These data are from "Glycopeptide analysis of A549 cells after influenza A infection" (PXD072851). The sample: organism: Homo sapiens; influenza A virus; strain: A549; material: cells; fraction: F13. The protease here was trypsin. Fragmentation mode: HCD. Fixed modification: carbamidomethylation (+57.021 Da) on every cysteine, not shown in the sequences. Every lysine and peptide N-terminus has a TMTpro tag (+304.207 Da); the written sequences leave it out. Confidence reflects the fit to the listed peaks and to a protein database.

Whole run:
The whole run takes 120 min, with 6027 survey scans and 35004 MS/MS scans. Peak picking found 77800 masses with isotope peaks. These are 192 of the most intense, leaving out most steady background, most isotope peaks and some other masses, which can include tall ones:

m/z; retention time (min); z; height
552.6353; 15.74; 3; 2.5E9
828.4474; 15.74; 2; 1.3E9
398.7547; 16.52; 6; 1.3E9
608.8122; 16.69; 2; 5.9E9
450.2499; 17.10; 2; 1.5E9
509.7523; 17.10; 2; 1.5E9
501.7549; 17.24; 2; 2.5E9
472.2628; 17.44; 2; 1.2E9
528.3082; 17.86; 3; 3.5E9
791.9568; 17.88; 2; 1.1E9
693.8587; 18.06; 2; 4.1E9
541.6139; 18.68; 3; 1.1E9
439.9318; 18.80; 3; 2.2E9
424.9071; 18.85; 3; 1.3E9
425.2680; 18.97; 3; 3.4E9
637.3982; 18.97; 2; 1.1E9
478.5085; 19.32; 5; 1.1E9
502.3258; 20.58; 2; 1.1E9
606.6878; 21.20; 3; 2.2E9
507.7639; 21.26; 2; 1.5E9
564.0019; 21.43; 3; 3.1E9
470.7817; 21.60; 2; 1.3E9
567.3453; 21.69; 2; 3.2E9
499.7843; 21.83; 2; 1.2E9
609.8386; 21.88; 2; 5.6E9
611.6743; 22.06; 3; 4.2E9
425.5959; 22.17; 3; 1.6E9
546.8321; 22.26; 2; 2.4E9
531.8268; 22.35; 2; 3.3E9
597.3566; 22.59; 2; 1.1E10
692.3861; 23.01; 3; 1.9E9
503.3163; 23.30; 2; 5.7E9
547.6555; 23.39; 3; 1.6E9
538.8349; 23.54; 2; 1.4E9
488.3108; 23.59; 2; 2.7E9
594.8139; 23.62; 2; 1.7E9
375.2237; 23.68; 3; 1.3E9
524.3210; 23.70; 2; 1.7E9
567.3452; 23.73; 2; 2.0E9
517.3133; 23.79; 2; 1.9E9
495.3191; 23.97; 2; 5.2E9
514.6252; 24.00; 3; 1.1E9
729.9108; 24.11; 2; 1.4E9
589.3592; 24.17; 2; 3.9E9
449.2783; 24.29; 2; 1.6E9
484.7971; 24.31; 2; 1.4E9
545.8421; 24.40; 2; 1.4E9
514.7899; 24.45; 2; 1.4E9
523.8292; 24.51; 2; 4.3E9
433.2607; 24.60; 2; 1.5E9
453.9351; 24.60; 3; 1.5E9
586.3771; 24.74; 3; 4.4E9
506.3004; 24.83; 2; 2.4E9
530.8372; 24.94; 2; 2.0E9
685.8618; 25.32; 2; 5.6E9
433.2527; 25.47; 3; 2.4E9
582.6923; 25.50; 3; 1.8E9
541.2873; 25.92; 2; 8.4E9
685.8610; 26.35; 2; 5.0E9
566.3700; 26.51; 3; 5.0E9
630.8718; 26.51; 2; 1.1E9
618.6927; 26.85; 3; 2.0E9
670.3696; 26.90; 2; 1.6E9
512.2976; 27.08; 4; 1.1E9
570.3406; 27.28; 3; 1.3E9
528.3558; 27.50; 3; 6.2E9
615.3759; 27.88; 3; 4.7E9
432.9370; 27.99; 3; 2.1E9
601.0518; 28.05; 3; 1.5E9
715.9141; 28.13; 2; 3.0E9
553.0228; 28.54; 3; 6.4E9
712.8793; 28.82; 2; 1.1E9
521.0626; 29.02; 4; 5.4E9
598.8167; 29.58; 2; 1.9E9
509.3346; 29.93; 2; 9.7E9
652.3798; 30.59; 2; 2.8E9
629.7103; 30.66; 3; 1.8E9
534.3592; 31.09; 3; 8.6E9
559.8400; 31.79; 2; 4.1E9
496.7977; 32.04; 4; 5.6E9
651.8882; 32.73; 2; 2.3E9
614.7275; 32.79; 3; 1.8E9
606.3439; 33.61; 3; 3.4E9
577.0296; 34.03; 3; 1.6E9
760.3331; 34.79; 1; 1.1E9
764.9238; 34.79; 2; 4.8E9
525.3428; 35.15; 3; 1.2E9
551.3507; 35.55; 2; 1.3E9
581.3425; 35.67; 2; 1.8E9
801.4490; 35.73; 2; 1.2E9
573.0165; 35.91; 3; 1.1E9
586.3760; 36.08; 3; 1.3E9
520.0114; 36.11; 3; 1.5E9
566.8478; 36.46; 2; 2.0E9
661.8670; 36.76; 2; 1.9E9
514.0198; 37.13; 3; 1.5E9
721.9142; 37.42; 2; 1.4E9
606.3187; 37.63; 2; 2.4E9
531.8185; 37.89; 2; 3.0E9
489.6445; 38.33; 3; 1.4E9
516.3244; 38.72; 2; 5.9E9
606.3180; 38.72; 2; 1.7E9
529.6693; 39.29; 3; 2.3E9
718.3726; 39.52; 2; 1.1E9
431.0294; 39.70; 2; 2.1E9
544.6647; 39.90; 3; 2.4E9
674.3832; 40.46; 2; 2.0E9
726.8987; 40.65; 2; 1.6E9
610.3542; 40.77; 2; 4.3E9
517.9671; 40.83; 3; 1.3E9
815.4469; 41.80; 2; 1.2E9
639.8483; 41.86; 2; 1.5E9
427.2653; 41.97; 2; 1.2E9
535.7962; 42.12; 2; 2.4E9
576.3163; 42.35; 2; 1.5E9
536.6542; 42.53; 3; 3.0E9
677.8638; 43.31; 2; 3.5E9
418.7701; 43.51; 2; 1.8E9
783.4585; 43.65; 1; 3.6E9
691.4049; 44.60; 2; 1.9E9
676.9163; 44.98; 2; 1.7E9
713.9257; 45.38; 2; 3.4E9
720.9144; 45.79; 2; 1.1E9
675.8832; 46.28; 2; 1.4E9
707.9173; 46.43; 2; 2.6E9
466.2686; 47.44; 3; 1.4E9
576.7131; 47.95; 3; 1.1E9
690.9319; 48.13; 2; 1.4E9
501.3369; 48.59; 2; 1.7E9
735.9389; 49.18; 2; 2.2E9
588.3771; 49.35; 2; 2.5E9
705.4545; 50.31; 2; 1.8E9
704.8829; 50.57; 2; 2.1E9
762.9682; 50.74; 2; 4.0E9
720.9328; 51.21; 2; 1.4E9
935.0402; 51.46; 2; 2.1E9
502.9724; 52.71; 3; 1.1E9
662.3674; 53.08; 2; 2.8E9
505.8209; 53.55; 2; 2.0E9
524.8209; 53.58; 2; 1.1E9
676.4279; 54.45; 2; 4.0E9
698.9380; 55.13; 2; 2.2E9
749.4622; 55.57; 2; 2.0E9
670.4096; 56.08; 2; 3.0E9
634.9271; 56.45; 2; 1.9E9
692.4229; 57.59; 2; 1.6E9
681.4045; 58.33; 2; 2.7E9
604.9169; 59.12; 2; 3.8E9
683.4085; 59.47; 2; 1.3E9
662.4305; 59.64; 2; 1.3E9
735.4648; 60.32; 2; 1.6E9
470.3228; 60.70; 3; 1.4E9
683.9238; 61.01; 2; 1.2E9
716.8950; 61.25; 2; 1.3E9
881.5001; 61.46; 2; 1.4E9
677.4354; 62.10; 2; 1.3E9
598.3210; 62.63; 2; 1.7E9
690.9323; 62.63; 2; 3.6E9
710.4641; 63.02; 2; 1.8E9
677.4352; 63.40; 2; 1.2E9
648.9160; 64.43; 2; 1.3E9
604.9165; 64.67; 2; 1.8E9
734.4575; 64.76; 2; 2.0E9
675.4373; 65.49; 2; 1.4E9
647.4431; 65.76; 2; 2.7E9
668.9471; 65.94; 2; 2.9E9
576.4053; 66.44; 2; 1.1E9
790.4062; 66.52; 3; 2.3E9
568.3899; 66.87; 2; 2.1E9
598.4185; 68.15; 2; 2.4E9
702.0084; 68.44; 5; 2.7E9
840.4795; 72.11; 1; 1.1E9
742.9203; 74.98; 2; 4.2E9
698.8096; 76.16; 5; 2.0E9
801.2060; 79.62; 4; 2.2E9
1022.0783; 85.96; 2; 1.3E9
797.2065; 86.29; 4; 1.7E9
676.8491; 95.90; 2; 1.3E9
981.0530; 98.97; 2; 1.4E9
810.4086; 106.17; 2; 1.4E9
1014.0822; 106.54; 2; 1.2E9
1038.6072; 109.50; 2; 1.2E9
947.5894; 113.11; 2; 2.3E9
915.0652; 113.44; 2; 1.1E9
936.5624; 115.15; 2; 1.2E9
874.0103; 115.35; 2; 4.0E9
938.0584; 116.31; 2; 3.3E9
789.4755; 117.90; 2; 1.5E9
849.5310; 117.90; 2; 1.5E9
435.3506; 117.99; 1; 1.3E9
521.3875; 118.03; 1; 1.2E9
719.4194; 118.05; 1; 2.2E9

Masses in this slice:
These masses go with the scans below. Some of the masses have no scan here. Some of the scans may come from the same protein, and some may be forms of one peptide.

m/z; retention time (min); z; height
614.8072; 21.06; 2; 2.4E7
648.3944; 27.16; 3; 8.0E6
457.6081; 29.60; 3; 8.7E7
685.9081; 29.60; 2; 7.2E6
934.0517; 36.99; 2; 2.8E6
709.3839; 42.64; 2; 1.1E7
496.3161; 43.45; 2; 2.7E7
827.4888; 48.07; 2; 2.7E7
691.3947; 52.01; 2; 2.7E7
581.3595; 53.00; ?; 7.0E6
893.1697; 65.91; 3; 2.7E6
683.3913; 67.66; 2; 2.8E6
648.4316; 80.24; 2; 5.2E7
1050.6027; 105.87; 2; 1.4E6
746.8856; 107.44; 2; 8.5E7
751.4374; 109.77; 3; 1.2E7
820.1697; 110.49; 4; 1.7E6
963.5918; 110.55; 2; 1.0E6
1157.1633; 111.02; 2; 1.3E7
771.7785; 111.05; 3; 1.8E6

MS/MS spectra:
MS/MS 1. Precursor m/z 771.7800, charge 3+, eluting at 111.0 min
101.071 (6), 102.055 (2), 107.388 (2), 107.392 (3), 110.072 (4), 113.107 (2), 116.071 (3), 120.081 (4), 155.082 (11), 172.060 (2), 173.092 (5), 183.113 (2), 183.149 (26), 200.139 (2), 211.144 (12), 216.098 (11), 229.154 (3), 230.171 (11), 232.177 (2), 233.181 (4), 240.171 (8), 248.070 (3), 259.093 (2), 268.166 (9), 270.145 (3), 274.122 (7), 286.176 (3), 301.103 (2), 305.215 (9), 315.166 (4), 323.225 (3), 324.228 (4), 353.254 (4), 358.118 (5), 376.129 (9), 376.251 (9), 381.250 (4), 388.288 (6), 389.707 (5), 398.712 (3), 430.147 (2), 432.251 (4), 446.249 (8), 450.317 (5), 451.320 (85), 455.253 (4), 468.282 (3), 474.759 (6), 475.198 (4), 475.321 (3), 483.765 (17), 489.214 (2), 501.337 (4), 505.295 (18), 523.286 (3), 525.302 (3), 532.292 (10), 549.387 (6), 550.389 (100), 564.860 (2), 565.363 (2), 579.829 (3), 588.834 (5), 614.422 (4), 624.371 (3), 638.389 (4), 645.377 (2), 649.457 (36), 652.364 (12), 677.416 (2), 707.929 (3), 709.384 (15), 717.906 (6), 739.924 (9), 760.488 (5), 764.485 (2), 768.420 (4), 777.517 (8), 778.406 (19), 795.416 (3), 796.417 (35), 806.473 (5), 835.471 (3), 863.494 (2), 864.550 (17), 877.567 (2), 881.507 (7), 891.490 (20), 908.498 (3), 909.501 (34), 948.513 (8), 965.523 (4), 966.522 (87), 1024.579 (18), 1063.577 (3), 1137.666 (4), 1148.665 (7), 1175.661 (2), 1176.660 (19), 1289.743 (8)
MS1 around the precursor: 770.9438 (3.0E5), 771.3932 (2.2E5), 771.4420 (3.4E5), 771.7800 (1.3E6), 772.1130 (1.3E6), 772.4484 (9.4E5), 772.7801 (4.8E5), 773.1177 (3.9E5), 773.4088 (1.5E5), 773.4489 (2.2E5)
Call: AEFGSLGPLLCSQVVK [0.99]
Annotation: 451.320 y1, 550.389 y2, 649.457 y3, 777.517 y4, 864.550 y5, 1024.579 y6, 1137.666 y7, 376.251 b1, 505.295 b2, 652.364 b3, 709.384 b4, 796.417 b5, 909.501 b6, 966.522 b7, 1063.577 b8, 1176.660 b9, 1289.743 b10, 760.488 y4-NH3, 778.406 b5-H2O, 891.490 b6-H2O, 948.513 b7-H2O, 624.371 a3, 768.420 a5, 881.507 a6, 1148.665 a9, 155.082 int. GP, 183.149 int. PL-CO, 211.144 int. PL, 216.098 int. SQ, 248.070 int. CS, 268.166 int. LGP, 274.122 int. LC, 315.166 int. SQV, 324.228 int. PLL, 358.118 int. CSQ-H2O, 376.129 int. CSQ, 381.250 int. LGPL, 475.198 int. CSQV, 489.214 int. LCSQ, 101.071 immonium Q, 102.055 immonium E, 120.081 immonium F, 305.215 intact tag

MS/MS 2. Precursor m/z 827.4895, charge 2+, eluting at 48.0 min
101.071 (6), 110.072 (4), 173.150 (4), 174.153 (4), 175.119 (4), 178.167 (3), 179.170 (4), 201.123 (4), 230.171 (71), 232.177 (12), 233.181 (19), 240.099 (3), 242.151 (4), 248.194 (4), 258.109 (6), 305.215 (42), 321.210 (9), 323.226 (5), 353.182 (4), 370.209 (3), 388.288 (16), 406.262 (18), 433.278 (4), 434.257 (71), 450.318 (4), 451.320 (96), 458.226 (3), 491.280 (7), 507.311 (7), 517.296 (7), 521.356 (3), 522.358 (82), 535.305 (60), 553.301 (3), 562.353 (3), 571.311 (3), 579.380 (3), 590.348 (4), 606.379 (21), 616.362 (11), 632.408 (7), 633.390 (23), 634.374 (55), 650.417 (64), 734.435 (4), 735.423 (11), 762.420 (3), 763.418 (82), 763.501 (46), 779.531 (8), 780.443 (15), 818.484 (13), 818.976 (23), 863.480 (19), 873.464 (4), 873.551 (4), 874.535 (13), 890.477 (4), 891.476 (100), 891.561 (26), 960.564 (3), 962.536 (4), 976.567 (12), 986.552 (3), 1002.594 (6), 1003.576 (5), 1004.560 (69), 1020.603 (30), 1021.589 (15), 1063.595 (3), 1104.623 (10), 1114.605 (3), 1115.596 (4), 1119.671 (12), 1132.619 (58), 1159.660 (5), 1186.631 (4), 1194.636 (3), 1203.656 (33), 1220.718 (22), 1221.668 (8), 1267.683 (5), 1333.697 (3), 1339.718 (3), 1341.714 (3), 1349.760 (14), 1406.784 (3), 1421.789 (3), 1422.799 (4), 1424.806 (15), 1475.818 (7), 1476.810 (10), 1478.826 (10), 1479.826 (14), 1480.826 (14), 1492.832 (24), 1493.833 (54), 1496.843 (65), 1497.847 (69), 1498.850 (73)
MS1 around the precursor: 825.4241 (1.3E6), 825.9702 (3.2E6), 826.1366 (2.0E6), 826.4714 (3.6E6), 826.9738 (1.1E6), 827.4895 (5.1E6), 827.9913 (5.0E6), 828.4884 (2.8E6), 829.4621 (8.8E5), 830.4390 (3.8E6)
Call: ETVEQLQAK [0.99]
Annotation: 451.320 y1, 522.358 y2, 650.417 y3, 763.501 y4, 891.561 y5, 1020.603 y6, 1119.671 y7, 1220.718 y8, 434.257 b1, 535.305 b2, 634.374 b3, 763.418 b4, 891.476 b5, 1004.560 b6, 1132.619 b7, 1203.656 b8, 632.408 y3-H2O, 633.390 y3-NH3, 874.535 y5-NH3, 1002.594 y6-H2O, 1003.576 y6-NH3, 517.296 b2-H2O, 616.362 b3-H2O, 873.464 b5-H2O, 986.552 b6-H2O, 1114.605 b7-H2O, 1115.596 b7-NH3, 1186.631 b8-NH3, 406.262 a1, 507.311 a2, 606.379 a3, 735.423 a4, 863.480 a5, 976.567 a6, 1104.623 a7, 818.484 precursor-H2O(2+), 818.976 precursor-NH3(2+), 201.123 int. TV, 240.099 int. EQ-H2O, 242.151 int. QL, 258.109 int. EQ, 370.209 int. QLQ, 458.226 int. TVEQ, 101.071 immonium Q, 305.215 intact tag

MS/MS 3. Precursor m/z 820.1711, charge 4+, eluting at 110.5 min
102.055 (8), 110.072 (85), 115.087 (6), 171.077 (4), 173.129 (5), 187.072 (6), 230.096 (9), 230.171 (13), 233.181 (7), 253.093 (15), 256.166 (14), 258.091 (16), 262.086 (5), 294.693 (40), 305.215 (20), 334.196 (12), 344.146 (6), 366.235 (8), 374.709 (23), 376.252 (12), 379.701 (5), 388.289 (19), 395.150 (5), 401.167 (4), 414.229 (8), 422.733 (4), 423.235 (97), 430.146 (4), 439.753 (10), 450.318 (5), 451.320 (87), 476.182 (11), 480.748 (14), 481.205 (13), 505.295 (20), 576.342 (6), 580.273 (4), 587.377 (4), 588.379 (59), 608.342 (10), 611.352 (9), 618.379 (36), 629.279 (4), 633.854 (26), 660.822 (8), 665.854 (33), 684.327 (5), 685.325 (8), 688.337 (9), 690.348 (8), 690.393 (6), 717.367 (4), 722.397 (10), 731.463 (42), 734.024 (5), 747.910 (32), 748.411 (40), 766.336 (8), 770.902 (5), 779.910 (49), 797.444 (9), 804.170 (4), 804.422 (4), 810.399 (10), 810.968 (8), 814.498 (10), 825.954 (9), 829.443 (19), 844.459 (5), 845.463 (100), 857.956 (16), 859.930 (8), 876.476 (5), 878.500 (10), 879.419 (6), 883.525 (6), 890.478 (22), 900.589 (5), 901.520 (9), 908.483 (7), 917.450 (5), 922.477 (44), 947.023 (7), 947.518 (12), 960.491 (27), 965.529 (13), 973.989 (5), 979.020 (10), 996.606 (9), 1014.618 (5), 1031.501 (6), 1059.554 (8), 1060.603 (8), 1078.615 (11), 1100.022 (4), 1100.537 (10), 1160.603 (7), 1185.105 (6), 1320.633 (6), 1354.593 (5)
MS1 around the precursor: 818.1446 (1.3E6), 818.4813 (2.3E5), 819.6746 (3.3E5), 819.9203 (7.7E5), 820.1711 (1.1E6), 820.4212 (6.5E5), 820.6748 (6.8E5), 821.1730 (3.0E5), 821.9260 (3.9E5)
Call: AELLM(+15.99)SLHDLDVGEICTVDPCHK picked at isotope +1 [0.99]
Annotation: 451.320 y1, 588.379 y2, 294.693 y2(2+), 748.411 y3, 374.709 y3(2+), 845.463 y4, 423.235 y4(2+), 960.491 y5, 480.748 y5(2+), 1059.554 y6, 1160.603 y7, 1320.633 y8, 660.822 y8(2+), 717.367 y9(2+), 810.399 y11(2+), 859.930 y12(2+), 917.450 y13(2+), 973.989 y14(2+), 1031.501 y15(2+), 1100.022 y16(2+), 376.252 b1, 505.295 b2, 618.379 b3, 731.463 b4, 878.500 b5, 965.529 b6, 1078.615 b7, 608.342 b8(2+), 665.854 b9(2+), 722.397 b10(2+), 779.910 b11(2+), 829.443 b12(2+), 857.956 b13(2+), 922.477 b14(2+), 979.020 b15(2+), 814.498 b5-CH4SO, 947.518 b6-H2O, 1014.618 b7-CH4SO, 1060.603 b7-H2O, 770.902 b11-H2O(2+), 187.072 int. GE, 230.096 int. PC-CO, 253.093 int. HD, 258.091 int. PC, 262.086 int. CT, 344.146 int. DLD, 395.150 int. PCH, 401.167 int. DVGE, 476.182 int. CTVD, 481.205 int. HDLD, 102.055 immonium E, 110.072 immonium H, 305.215 intact tag

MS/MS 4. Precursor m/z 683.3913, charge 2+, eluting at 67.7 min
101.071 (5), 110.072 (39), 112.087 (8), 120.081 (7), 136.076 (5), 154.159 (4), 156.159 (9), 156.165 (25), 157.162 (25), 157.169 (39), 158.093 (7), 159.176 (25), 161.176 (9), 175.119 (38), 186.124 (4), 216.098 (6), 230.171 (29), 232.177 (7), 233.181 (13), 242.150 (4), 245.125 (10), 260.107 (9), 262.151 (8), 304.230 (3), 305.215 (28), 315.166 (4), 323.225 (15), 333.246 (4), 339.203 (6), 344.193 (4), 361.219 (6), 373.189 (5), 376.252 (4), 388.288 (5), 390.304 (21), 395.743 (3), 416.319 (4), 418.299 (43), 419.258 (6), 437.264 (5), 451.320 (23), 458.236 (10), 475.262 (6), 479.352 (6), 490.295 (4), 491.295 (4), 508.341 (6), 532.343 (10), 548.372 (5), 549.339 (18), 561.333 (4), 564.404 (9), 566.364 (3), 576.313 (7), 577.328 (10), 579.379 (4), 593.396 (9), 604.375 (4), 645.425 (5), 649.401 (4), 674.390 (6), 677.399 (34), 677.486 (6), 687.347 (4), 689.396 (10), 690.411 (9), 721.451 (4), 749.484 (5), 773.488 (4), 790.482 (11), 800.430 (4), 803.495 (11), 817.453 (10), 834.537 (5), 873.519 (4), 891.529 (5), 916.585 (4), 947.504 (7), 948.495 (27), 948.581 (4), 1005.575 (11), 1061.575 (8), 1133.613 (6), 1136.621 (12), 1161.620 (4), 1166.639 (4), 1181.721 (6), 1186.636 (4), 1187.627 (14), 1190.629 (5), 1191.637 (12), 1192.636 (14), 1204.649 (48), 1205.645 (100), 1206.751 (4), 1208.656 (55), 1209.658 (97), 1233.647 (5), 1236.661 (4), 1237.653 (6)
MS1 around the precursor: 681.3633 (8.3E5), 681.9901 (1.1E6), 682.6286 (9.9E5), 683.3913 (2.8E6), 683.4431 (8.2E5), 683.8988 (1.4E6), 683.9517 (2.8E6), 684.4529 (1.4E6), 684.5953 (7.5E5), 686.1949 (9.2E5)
Call: LMQLTNVSR [0.90]
Annotation: 175.119 y1, 262.151 y2, 361.219 y3, 475.262 y4, 576.313 y5, 689.396 y6, 817.453 y7, 948.495 y8, 418.299 b1, 549.339 b2, 677.399 b3, 790.482 b4, 891.529 b5, 1005.575 b6, 158.093 y1-NH3, 245.125 y2-NH3, 344.193 y3-NH3, 458.236 y4-NH3, 800.430 y7-NH3, 873.519 b5-H2O, 390.304 a1, 649.401 a3, 674.390 precursor-H2O(2+), 315.166 int. TNV, 373.189 int. MQL, 101.071 immonium Q, 112.087 immonium R-NH3, 305.215 intact tag
Another precursor seems to contribute: NASILLK (2+, m/z 683.95): 451.320 y1, 490.295 b2, 564.404 y2, 577.328 b3, 677.486 y3, 690.411 b4, 803.495 b5, 916.585 b6

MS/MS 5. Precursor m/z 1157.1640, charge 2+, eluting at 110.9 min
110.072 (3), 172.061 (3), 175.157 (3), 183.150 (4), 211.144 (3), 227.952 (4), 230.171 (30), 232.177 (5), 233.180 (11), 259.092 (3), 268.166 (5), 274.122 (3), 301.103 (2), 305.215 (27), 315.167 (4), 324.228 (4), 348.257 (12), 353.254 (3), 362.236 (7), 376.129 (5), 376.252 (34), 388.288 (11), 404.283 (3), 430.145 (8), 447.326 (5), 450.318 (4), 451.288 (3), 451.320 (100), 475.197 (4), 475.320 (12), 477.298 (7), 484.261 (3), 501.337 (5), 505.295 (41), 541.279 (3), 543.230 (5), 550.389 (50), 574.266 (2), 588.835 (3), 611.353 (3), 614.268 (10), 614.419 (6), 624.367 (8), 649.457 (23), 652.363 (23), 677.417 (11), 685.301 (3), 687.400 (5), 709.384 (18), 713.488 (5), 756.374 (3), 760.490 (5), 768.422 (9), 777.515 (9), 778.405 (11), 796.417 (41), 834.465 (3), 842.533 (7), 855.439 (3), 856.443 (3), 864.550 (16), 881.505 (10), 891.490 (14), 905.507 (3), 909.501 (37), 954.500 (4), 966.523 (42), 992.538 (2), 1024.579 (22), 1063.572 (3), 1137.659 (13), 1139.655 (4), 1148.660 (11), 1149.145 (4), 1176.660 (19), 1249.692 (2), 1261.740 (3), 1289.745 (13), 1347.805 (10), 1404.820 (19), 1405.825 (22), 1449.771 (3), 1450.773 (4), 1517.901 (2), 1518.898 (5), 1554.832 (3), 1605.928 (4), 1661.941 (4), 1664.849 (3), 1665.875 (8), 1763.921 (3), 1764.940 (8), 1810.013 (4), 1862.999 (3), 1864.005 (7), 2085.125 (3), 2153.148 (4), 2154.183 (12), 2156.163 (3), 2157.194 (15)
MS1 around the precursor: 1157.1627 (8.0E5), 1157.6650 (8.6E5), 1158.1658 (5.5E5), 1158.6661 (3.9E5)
Same neutral mass as scan 1, at another charge and at about the same time. The peaks in common include scan 1's b10, y1, y2, y3, y4, y5, y6 and y7.
Call: AEFGSLGPLLCSQVVK [0.99]
Annotation: 451.320 y1, 550.389 y2, 649.457 y3, 777.515 y4, 864.550 y5, 1024.579 y6, 1137.659 y7, 1347.805 y9, 1404.820 y10, 1517.901 y11, 376.252 b1, 505.295 b2, 652.363 b3, 709.384 b4, 796.417 b5, 909.501 b6, 966.523 b7, 1063.572 b8, 1176.660 b9, 1289.745 b10, 1449.771 b11, 1763.921 b14, 1862.999 b15, 760.490 y4-NH3, 778.405 b5-H2O, 891.490 b6-H2O, 348.257 a1, 477.298 a2, 624.367 a3, 768.422 a5, 881.505 a6, 1148.660 a9, 1261.740 a10, 183.150 int. PL-CO, 211.144 int. PL, 268.166 int. LGP, 274.122 int. LC, 315.167 int. SQV, 324.228 int. PLL, 376.129 int. CSQ, 475.197 int. CSQV, 484.261 int. PLLC, 305.215 intact tag, 1405.825 y10 13C, 1450.773 b11 13C

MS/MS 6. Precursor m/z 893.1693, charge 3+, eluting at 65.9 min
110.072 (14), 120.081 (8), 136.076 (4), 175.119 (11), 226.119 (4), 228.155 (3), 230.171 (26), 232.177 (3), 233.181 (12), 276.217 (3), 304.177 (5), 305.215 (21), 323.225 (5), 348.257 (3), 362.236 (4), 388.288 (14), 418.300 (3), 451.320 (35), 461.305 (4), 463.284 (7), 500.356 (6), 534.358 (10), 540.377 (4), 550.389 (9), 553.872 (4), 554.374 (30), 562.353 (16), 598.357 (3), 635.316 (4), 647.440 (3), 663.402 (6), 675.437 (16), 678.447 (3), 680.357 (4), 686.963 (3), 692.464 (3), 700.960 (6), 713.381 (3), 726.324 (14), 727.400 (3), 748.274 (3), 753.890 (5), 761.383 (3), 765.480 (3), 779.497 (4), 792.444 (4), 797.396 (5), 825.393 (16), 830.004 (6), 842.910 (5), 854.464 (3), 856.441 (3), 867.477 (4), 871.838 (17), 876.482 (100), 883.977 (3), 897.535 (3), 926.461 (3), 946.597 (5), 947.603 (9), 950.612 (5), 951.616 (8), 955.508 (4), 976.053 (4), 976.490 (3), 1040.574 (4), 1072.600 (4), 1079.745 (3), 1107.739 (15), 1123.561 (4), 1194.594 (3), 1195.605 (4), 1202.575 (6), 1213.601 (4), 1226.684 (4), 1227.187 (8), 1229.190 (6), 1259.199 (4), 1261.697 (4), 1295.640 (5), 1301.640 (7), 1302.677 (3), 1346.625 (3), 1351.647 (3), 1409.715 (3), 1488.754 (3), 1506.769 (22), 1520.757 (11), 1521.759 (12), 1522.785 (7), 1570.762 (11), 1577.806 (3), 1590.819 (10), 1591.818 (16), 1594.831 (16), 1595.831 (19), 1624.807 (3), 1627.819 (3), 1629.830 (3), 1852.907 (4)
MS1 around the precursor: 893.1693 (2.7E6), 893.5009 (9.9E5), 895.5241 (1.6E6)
Call: GTVIKPPVEEYEEM(+15.99)K [0.99]
Annotation: 451.320 y1, 598.357 y2, 727.400 y3, 856.441 y4, 1570.762 y10, 362.236 b1, 463.284 b2, 562.353 b3, 675.437 b4, 1107.739 b5, 554.374 b5(2+), 700.960 b8(2+), 765.480 b9(2+), 830.004 b10(2+), 976.053 b12(2+), 1040.574 b13(2+), 663.402 y3-CH4SO, 792.444 y4-CH4SO, 955.508 y5-CH4SO, 1409.715 y9-CH4SO, 1506.769 y10-CH4SO, 534.358 a3, 647.440 a4, 1079.745 a5, 871.838 precursor-CH4SO(3+), 136.076 immonium Y, 305.215 intact tag

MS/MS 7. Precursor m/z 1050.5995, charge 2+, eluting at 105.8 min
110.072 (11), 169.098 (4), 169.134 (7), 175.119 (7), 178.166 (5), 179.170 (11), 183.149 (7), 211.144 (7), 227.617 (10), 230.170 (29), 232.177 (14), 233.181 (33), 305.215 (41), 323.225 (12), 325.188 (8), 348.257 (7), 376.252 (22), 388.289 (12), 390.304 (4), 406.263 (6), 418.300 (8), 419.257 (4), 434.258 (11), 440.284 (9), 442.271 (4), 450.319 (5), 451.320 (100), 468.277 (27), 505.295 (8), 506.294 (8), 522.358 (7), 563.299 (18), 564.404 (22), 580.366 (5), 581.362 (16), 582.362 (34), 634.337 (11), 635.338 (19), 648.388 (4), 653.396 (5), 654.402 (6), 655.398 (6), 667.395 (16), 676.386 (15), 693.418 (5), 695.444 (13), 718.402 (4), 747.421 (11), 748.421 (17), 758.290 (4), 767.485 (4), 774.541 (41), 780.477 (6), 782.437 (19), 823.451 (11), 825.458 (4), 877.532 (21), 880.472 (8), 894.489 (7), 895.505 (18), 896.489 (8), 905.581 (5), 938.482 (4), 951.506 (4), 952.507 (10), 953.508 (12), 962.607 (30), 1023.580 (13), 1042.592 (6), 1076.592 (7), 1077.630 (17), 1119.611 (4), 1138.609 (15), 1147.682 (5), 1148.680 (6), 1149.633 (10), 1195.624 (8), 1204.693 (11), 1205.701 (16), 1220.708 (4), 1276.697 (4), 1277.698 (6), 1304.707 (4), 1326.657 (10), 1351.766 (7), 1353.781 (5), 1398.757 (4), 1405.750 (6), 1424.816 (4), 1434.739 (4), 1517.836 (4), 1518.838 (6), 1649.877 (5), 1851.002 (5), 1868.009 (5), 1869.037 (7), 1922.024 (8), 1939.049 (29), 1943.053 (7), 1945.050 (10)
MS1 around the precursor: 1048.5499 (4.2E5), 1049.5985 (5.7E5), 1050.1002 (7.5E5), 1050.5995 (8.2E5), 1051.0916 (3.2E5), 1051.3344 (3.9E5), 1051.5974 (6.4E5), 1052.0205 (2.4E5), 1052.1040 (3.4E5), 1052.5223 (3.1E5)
Call: YLSNLQN(+0.98)GMPLLK [0.90]
Annotation: 451.320 y1, 564.404 y2, 774.541 y4, 905.581 y5, 962.607 y6, 1077.630 y7, 468.277 b1, 581.362 b2, 782.437 b4, 1023.580 b6, 1138.609 b7, 1195.624 b8, 1326.657 b9, 1649.877 b12, 440.284 a1, 305.215 intact tag

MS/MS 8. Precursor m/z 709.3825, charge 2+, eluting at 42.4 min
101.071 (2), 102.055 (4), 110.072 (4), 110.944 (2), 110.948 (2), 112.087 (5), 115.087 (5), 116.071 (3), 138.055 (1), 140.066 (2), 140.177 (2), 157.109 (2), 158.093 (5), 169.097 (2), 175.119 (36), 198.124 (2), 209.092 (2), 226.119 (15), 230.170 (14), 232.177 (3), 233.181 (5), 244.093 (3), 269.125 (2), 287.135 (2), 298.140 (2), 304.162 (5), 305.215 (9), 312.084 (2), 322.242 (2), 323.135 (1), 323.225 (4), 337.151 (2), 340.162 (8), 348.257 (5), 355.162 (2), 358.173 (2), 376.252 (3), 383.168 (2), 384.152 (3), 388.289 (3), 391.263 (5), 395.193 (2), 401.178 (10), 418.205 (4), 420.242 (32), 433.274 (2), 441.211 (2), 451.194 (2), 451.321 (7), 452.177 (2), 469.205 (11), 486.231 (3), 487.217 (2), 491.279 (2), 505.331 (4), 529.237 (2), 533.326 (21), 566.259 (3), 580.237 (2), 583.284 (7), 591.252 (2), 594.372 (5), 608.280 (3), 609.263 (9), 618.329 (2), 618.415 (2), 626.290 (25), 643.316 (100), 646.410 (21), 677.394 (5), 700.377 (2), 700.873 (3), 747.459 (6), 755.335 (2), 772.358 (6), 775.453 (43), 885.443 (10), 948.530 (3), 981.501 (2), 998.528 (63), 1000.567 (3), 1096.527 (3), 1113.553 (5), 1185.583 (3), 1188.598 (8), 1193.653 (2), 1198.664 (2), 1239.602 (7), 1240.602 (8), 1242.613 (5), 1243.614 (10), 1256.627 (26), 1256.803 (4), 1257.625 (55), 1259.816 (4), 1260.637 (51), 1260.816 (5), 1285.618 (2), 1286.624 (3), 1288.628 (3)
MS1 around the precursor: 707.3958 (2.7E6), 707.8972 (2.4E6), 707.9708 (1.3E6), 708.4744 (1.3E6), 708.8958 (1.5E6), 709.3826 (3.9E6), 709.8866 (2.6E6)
Call: DILEPQNER [0.99]
Annotation: 175.119 y1, 304.162 y2, 418.205 y3, 643.316 y5, 772.358 y6, 885.443 y7, 998.528 y8, 420.242 b1, 533.326 b2, 646.410 b3, 775.453 b4, 1000.567 b6, 157.109 y1-H2O, 158.093 y1-NH3, 287.135 y2-NH3, 401.178 y3-NH3, 529.237 y4-NH3, 626.290 y5-NH3, 755.335 y6-NH3, 981.501 y8-NH3, 505.331 a2, 618.415 a3, 747.459 a4, 700.377 precursor-H2O(2+), 700.873 precursor-NH3(2+), 198.124 int. PQ-CO, 226.119 int. PQ, 244.093 int. NE, 337.151 int. EPQ-H2O, 340.162 int. PQN, 355.162 int. EPQ, 469.205 int. EPQN, 101.071 immonium Q, 102.055 immonium E, 112.087 immonium R-NH3, 305.215 intact tag

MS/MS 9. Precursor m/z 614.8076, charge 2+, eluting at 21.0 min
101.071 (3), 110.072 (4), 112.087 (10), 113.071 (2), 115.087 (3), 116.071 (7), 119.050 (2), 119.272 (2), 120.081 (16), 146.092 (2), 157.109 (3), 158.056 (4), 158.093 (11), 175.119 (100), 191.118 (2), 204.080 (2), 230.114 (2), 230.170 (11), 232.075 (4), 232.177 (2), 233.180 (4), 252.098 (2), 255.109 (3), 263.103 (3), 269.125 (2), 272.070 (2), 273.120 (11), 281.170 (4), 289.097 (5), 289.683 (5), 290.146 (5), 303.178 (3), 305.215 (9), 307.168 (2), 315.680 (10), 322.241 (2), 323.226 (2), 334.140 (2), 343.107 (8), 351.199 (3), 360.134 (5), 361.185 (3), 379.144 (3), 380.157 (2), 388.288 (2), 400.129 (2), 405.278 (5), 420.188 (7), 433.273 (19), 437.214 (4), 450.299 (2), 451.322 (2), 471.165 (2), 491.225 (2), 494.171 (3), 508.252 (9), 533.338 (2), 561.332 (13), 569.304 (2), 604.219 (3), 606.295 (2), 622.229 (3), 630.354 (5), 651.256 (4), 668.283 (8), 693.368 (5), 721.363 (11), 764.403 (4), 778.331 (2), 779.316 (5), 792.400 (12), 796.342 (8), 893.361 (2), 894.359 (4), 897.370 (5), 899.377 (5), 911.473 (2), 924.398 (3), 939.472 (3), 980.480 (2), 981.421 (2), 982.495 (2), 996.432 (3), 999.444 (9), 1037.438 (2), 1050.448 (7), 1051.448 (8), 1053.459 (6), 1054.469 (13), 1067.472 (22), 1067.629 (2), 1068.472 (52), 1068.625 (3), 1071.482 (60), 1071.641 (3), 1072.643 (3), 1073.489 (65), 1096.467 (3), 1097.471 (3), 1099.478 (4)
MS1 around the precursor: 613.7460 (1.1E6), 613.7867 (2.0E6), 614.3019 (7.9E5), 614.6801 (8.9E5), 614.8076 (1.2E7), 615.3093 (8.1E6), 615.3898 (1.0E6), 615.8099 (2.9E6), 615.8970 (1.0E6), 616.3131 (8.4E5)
Call: QQCAFDR [0.99]
Annotation: 175.119 y1, 290.146 y2, 437.214 y3, 508.252 y4, 668.283 y5, 796.342 y6, 433.273 b1, 561.332 b2, 721.363 b3, 792.400 b4, 939.472 b5, 157.109 y1-H2O, 158.093 y1-NH3, 273.120 y2-NH3, 420.188 y3-NH3, 491.225 y4-NH3, 651.256 y5-NH3, 778.331 y6-H2O, 779.316 y6-NH3, 405.278 a1, 533.338 a2, 693.368 a3, 764.403 a4, 911.473 a5, 606.295 precursor-NH3(2+), 334.140 int. AFD, 360.134 int. QCA, 379.144 int. CAF, 494.171 int. CAFD, 101.071 immonium Q, 112.087 immonium R-NH3, 120.081 immonium F, 305.215 intact tag

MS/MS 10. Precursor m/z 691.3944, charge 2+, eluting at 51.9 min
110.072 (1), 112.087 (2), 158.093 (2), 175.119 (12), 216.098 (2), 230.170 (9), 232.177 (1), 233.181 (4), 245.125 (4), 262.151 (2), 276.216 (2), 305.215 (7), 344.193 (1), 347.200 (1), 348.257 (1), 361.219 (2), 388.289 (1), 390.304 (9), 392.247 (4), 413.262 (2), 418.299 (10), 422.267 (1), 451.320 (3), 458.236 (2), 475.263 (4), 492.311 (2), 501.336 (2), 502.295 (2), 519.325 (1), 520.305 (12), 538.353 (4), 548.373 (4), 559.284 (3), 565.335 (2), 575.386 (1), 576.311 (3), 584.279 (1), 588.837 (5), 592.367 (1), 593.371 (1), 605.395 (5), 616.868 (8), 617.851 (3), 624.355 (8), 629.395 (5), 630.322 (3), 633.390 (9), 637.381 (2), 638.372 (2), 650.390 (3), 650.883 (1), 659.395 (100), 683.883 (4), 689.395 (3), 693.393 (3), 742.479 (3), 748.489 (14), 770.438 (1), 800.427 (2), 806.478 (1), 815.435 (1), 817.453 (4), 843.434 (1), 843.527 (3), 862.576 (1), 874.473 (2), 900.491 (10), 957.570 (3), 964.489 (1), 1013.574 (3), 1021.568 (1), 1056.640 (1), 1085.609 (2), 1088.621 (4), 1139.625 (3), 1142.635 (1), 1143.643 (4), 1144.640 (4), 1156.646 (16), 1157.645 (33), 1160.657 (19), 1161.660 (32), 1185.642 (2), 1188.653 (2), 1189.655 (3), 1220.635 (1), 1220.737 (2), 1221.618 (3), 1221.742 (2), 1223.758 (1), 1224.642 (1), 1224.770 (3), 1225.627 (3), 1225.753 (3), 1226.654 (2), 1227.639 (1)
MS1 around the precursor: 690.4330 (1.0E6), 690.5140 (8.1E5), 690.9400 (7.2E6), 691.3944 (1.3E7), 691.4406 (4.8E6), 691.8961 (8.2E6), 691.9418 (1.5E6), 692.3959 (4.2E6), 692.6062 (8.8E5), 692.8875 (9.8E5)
Compared with scan 4, this peptide measures about 16.01 Da heavier. The peaks in common include scan 4's b1, y1, y2, y3, y4, y5, y6 and y7. Shifted by that mass: that scan's b2 to 565.335, b3 to 693.393, b4 to 806.478, b6 to 1021.568, y8 to 964.489.
Call: LM(+15.99)QLTNVSR [0.99]
Annotation: 175.119 y1, 262.151 y2, 361.219 y3, 475.263 y4, 576.311 y5, 689.395 y6, 817.453 y7, 964.489 y8, 418.299 b1, 565.335 b2, 693.393 b3, 806.478 b4, 1021.568 b6, 158.093 y1-NH3, 245.125 y2-NH3, 344.193 y3-NH3, 458.236 y4-NH3, 559.284 y5-NH3, 800.427 y7-NH3, 900.491 y8-CH4SO, 501.336 b2-CH4SO, 629.395 b3-CH4SO, 742.479 b4-CH4SO, 843.527 b5-CH4SO, 957.570 b6-CH4SO, 1056.640 b7-CH4SO, 1189.655 b8-H2O, 390.304 a1, 659.395 precursor-CH4SO(2+), 112.087 immonium R-NH3, 305.215 intact tag

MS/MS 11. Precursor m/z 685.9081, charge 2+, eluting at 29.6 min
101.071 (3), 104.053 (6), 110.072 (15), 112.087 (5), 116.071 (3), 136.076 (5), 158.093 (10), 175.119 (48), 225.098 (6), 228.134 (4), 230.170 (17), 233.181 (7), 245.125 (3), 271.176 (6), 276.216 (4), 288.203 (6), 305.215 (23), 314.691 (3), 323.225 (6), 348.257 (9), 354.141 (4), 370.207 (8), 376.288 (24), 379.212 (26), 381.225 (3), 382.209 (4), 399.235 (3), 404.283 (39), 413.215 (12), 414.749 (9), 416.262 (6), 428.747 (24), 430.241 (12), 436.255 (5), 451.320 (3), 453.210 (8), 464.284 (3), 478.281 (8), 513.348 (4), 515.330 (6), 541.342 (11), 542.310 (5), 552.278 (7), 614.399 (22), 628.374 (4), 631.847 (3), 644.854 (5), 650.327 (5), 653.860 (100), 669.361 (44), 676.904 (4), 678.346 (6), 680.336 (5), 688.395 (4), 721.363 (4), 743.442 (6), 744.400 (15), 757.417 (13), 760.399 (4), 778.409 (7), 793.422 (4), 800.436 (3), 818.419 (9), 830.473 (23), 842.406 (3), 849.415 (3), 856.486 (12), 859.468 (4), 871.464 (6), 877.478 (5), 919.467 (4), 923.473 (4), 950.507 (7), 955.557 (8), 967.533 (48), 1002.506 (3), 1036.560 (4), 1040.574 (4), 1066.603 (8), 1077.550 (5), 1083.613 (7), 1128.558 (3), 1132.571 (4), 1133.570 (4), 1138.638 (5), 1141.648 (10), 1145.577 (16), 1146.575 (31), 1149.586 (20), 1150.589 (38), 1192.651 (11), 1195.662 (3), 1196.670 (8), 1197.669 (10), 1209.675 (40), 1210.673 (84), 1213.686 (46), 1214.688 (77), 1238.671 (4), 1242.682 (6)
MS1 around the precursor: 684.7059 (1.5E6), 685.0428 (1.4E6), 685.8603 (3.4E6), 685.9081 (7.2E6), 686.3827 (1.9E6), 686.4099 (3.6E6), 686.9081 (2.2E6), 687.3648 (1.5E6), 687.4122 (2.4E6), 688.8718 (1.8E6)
Call: VHSEVVQIR [0.99]
Annotation: 175.119 y1, 288.203 y2, 416.262 y3, 515.330 y4, 614.399 y5, 743.442 y6, 830.473 y7, 967.533 y8, 404.283 b1, 541.342 b2, 628.374 b3, 757.417 b4, 379.212 b4(2+), 856.486 b5, 428.747 b5(2+), 955.557 b6, 478.281 b6(2+), 1083.613 b7, 542.310 b7(2+), 158.093 y1-NH3, 271.176 y2-NH3, 399.235 y3-NH3, 950.507 y8-NH3, 370.207 b4-H2O(2+), 376.288 a1, 513.348 a2, 676.904 precursor-H2O(2+), 354.141 int. HSE, 453.210 int. HSEV, 101.071 immonium Q, 110.072 immonium H, 112.087 immonium R-NH3, 305.215 intact tag

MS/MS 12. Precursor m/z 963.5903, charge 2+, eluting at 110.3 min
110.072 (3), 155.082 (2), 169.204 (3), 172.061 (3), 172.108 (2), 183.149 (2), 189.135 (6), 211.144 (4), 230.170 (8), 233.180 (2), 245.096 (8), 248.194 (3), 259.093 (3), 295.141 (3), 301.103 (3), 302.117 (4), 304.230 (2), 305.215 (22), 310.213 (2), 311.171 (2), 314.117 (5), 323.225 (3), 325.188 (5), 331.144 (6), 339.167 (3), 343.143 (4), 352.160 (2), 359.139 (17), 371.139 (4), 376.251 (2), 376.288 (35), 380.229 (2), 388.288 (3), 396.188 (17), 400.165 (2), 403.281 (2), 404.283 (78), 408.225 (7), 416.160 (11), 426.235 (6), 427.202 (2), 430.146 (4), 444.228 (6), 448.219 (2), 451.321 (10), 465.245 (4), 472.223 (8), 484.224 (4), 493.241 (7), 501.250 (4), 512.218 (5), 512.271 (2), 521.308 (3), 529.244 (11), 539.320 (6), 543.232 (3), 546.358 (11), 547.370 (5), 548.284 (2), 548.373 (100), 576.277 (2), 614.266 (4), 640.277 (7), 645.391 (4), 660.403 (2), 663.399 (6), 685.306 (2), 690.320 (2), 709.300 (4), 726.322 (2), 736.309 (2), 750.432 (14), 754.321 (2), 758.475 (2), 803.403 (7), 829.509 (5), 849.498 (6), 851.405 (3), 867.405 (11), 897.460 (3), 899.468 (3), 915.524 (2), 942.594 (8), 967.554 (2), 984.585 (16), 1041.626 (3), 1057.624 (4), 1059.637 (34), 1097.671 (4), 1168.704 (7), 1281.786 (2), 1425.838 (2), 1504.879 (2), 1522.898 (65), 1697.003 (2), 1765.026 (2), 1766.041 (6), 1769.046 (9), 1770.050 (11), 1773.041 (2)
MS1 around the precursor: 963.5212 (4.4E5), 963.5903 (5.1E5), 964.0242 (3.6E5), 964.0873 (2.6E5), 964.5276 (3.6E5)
Call: VPGSIALPVQTLVSAR(+14.02) [0.90]
Annotation: 189.135 y1, 660.403 y6, 984.585 y9, 1097.671 y10, 1168.704 y11, 1281.786 y12, 1425.838 y14, 1522.898 y15, 404.283 b1, 645.391 b4, 758.475 b5, 829.509 b6, 942.594 b7, 172.108 y1-NH3, 967.554 y9-NH3, 1504.879 y15-H2O, 376.288 a1, 310.213 int. LPV, 325.188 int. PVQ, 426.235 int. PVQT, 539.320 int. PVQTL, 305.215 intact tag

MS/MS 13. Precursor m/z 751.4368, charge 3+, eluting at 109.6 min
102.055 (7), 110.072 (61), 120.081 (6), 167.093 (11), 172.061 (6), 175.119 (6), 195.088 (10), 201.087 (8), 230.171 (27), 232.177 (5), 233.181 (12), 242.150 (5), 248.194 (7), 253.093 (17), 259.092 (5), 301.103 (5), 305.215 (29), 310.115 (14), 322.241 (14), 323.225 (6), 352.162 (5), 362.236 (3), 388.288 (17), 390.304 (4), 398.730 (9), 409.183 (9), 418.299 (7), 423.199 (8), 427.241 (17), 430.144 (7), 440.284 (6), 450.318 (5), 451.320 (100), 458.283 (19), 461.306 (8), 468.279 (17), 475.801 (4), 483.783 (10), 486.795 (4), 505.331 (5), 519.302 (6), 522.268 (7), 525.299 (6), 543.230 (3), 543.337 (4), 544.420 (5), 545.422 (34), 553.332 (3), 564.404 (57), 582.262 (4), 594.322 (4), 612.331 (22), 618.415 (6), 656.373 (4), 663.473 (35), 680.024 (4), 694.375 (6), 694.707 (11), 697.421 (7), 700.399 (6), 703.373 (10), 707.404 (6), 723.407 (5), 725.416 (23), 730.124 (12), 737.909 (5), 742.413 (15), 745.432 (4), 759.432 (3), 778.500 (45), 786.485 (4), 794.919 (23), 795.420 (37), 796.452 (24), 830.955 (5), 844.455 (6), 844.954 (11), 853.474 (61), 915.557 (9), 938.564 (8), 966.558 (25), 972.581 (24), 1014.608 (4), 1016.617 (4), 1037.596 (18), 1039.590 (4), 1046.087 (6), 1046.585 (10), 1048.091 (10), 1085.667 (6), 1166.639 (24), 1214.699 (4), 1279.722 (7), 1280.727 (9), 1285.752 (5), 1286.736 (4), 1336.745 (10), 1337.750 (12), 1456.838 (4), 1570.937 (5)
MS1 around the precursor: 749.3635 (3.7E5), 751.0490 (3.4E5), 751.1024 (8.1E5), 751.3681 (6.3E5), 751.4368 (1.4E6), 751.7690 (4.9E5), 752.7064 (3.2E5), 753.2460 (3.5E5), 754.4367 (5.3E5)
Call: YGSIAGLAELGHDVIK picked at isotope +1 [0.99]
Annotation: 451.320 y1, 564.404 y2, 663.473 y3, 778.500 y4, 915.557 y5, 458.283 y5(2+), 972.581 y6, 486.795 y6(2+), 1085.667 y7, 543.337 y7(2+), 1214.699 y8, 1285.752 y9, 468.279 b1, 525.299 b2, 612.331 b3, 725.416 b4, 796.452 b5, 853.474 b6, 966.558 b7, 1037.596 b8, 1166.639 b9, 1279.722 b10, 1336.745 b11, 794.919 b13(2+), 844.455 b14(2+), 594.322 b3-H2O, 707.404 b4-H2O, 440.284 a1, 697.421 a4, 938.564 a7, 745.432 precursor-NH3(3+), 167.093 int. GH-CO, 195.088 int. GH, 201.087 int. AE, 242.150 int. IAG, 253.093 int. HD, 310.115 int. GHD, 352.162 int. HDV, 409.183 int. GHDV, 423.199 int. LGHD, 102.055 immonium E, 110.072 immonium H, 305.215 intact tag, 795.420 b13(2+) 13C, 844.954 b14(2+) 13C, 1280.727 b10 13C, 1337.750 b11 13C

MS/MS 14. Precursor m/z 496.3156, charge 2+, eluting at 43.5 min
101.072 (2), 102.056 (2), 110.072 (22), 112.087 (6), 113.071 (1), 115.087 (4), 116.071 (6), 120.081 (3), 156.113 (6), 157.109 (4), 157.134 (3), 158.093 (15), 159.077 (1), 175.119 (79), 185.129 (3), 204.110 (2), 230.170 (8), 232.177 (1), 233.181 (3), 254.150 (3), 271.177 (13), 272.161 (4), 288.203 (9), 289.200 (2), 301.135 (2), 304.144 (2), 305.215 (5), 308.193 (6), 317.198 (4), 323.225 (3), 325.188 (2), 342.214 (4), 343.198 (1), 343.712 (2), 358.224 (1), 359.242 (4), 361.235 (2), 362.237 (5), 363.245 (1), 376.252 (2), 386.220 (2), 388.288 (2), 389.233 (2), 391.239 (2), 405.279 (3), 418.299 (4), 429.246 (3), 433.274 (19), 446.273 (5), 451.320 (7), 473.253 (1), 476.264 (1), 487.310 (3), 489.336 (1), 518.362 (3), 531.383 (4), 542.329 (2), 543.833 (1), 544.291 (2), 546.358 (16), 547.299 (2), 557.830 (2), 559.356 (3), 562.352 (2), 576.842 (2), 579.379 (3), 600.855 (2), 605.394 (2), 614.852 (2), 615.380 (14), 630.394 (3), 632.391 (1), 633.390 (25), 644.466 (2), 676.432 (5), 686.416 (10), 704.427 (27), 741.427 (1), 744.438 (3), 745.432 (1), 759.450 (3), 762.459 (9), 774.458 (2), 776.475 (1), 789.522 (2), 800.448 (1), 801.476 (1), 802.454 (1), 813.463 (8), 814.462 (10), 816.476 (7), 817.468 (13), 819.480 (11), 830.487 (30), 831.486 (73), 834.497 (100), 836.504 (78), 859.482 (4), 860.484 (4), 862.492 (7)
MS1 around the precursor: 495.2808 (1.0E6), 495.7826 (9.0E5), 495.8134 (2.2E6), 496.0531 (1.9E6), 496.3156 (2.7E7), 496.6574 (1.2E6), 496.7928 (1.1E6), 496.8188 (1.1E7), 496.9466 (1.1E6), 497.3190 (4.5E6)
Call: GALSALR [0.99]
Annotation: 175.119 y1, 288.203 y2, 359.242 y3, 446.273 y4, 559.356 y5, 630.394 y6, 362.237 b1, 433.274 b2, 546.358 b3, 633.390 b4, 704.427 b5, 157.109 y1-H2O, 158.093 y1-NH3, 271.177 y2-NH3, 342.214 y3-NH3, 429.246 y4-NH3, 542.329 y5-NH3, 615.380 b4-H2O, 686.416 b5-H2O, 405.279 a2, 518.362 a3, 605.394 a4, 676.432 a5, 487.310 precursor-H2O(2+), 254.150 int. ALS-H2O, 272.161 int. ALS, 343.198 int. ALSA, 112.087 immonium R-NH3, 305.215 intact tag

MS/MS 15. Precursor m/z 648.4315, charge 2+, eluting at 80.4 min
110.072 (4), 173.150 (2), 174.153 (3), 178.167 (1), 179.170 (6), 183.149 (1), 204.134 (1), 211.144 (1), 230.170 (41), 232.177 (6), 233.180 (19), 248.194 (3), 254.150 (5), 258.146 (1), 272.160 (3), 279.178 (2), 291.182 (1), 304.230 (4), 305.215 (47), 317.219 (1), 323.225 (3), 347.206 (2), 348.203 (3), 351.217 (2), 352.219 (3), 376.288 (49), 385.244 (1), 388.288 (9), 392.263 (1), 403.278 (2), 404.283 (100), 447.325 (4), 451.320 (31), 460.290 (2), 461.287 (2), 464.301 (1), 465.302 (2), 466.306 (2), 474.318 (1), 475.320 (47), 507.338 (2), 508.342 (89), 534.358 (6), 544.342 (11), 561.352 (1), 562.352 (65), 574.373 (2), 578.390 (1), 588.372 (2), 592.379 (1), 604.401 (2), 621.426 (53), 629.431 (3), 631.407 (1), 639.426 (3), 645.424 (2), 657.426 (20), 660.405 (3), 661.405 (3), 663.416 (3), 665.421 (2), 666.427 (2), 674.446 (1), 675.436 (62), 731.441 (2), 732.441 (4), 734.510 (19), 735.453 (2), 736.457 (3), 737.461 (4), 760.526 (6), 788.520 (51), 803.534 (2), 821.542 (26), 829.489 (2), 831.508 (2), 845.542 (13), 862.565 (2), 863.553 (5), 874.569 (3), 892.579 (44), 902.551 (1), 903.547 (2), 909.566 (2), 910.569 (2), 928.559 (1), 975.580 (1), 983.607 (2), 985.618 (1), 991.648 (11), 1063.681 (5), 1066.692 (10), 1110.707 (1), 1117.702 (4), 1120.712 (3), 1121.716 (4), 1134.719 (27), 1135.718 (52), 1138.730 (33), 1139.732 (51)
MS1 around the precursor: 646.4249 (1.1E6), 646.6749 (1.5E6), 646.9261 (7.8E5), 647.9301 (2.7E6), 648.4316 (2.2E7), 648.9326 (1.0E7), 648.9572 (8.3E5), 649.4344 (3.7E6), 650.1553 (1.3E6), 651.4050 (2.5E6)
Call: VASLLGK [0.99]
Annotation: 451.320 y1, 508.342 y2, 621.426 y3, 734.510 y4, 821.542 y5, 892.579 y6, 404.283 b1, 475.320 b2, 562.352 b3, 675.436 b4, 788.520 b5, 845.542 b6, 604.401 y3-NH3, 803.534 y5-H2O, 874.569 y6-H2O, 544.342 b3-H2O, 657.426 b4-H2O, 376.288 a1, 447.325 a2, 534.358 a3, 760.526 a5, 639.426 precursor-H2O(2+), 254.150 int. ASL-H2O, 272.160 int. ASL, 385.244 int. ASLL, 305.215 intact tag

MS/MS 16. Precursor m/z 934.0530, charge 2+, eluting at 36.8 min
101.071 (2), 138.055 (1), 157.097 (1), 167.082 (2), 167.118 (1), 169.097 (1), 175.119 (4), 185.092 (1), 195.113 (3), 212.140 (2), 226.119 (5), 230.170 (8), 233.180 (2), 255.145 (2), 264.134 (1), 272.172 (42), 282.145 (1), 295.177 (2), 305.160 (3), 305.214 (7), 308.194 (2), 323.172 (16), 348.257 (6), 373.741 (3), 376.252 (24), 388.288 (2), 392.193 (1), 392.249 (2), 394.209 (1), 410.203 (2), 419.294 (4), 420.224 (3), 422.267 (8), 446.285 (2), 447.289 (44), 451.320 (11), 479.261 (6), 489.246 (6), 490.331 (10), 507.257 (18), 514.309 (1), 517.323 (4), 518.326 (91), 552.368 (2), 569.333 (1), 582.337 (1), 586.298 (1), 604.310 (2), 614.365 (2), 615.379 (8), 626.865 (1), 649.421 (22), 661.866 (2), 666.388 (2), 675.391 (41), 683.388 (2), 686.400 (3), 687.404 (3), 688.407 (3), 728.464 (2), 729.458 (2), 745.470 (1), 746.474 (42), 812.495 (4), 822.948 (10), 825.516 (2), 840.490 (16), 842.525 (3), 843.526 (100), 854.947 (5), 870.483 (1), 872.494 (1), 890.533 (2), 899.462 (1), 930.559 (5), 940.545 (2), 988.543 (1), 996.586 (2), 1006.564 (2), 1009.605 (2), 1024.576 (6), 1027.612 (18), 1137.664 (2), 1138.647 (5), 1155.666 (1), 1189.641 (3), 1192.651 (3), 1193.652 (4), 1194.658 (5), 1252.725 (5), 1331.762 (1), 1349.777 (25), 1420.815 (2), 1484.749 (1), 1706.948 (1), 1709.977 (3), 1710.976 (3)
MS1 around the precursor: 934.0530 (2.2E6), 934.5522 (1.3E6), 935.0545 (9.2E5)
Call: AAAPPQPSPPPTK [0.99]
Annotation: 451.320 y1, 552.368 y2, 649.421 y3, 746.474 y4, 843.526 y5, 930.559 y6, 1027.612 y7, 514.309 y7(2+), 1155.666 y8, 1252.725 y9, 626.865 y9(2+), 1349.777 y10, 675.391 y10(2+), 1420.815 y11, 376.252 b1, 447.289 b2, 518.326 b3, 615.379 b4, 840.490 b6, 1024.576 b8, 728.464 y4-H2O, 825.516 y5-H2O, 1009.605 y7-H2O, 1137.664 y8-H2O, 1138.647 y8-NH3, 569.333 y8-H2O(2+), 1331.762 y10-H2O, 666.388 y10-H2O(2+), 1006.564 b8-H2O, 348.257 a1, 419.294 a2, 490.331 a3, 812.495 a6, 996.586 a8, 157.097 int. PS-CO, 167.082 int. PS-H2O, 167.118 int. PP-CO, 169.097 int. AP, 185.092 int. PS, 195.113 int. PP, 226.119 int. PQ, 264.134 int. PSP-H2O, 282.145 int. PSP, 323.172 int. PPQ, 394.209 int. APPQ, 410.203 int. PQPS, 420.224 int. PPQP, 507.257 int. PPQPS, 604.310 int. PPQPSP, 101.071 immonium Q, 305.214 intact tag

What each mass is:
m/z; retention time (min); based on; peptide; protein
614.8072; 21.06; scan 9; QQCAFDR; FAM76B (or a close relative)
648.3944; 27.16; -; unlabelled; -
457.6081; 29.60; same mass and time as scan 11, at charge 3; VHSEVVQIR; RAI14
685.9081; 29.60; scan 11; VHSEVVQIR; RAI14
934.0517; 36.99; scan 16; AAAPPQPSPPPTK; TAF6
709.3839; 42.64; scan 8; DILEPQNER; LRBA
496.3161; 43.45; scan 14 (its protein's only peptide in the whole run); GALSALR; HGS (rests on one peptide)
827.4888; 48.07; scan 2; ETVEQLQAK; FAM76B
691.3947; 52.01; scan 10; LM(+15.99)QLTNVSR; RAI14
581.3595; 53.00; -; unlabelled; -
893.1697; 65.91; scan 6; GTVIKPPVEEYEEM(+15.99)K; RAI14
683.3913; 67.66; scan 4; LMQLTNVSR; RAI14
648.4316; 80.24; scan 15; VASLLGK; RAI14
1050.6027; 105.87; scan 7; YLSNLQN(+0.98)GMPLLK; LRBA
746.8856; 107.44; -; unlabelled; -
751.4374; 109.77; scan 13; YGSIAGLAELGHDVIK picked at isotope +1; TAF6
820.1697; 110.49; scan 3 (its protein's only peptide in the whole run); AELLM(+15.99)SLHDLDVGEICTVDPCHK picked at isotope +1; NELFB (rests on one peptide)
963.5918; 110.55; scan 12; VPGSIALPVQTLVSAR(+14.02); TAF6
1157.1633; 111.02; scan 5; AEFGSLGPLLCSQVVK; TAF6
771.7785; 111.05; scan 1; AEFGSLGPLLCSQVVK; TAF6

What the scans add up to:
- Scans 1, 5, 12, 13 and 16: 4 peptides of Transcription initiation factor TFIID subunit 6 (TAF6, P49848). These scans cover residues 374-389, 450-465 and 509-537 of its 677 residues.
- Scans 2 and 9: 2 peptides of Protein FAM76B (FAM76B, Q5HYJ3). These scans cover residues 108-114 and 304-312 of its 339 residues. 1 of the peptides could also come from a close relative.
- Scans 4, 6, 10, 11 and 15: 4 peptides of Ankycorbin (RAI14, Q9P0K7). These scans cover residues 35-41, 566-580, 684-692 and 817-825 of its 980 residues.
- Scans 7 and 8: 2 peptides of Lipopolysaccharide-responsive and beige-like anchor protein (LRBA, P50851). These scans cover residues 554-566 and 1550-1558 of its 2863 residues.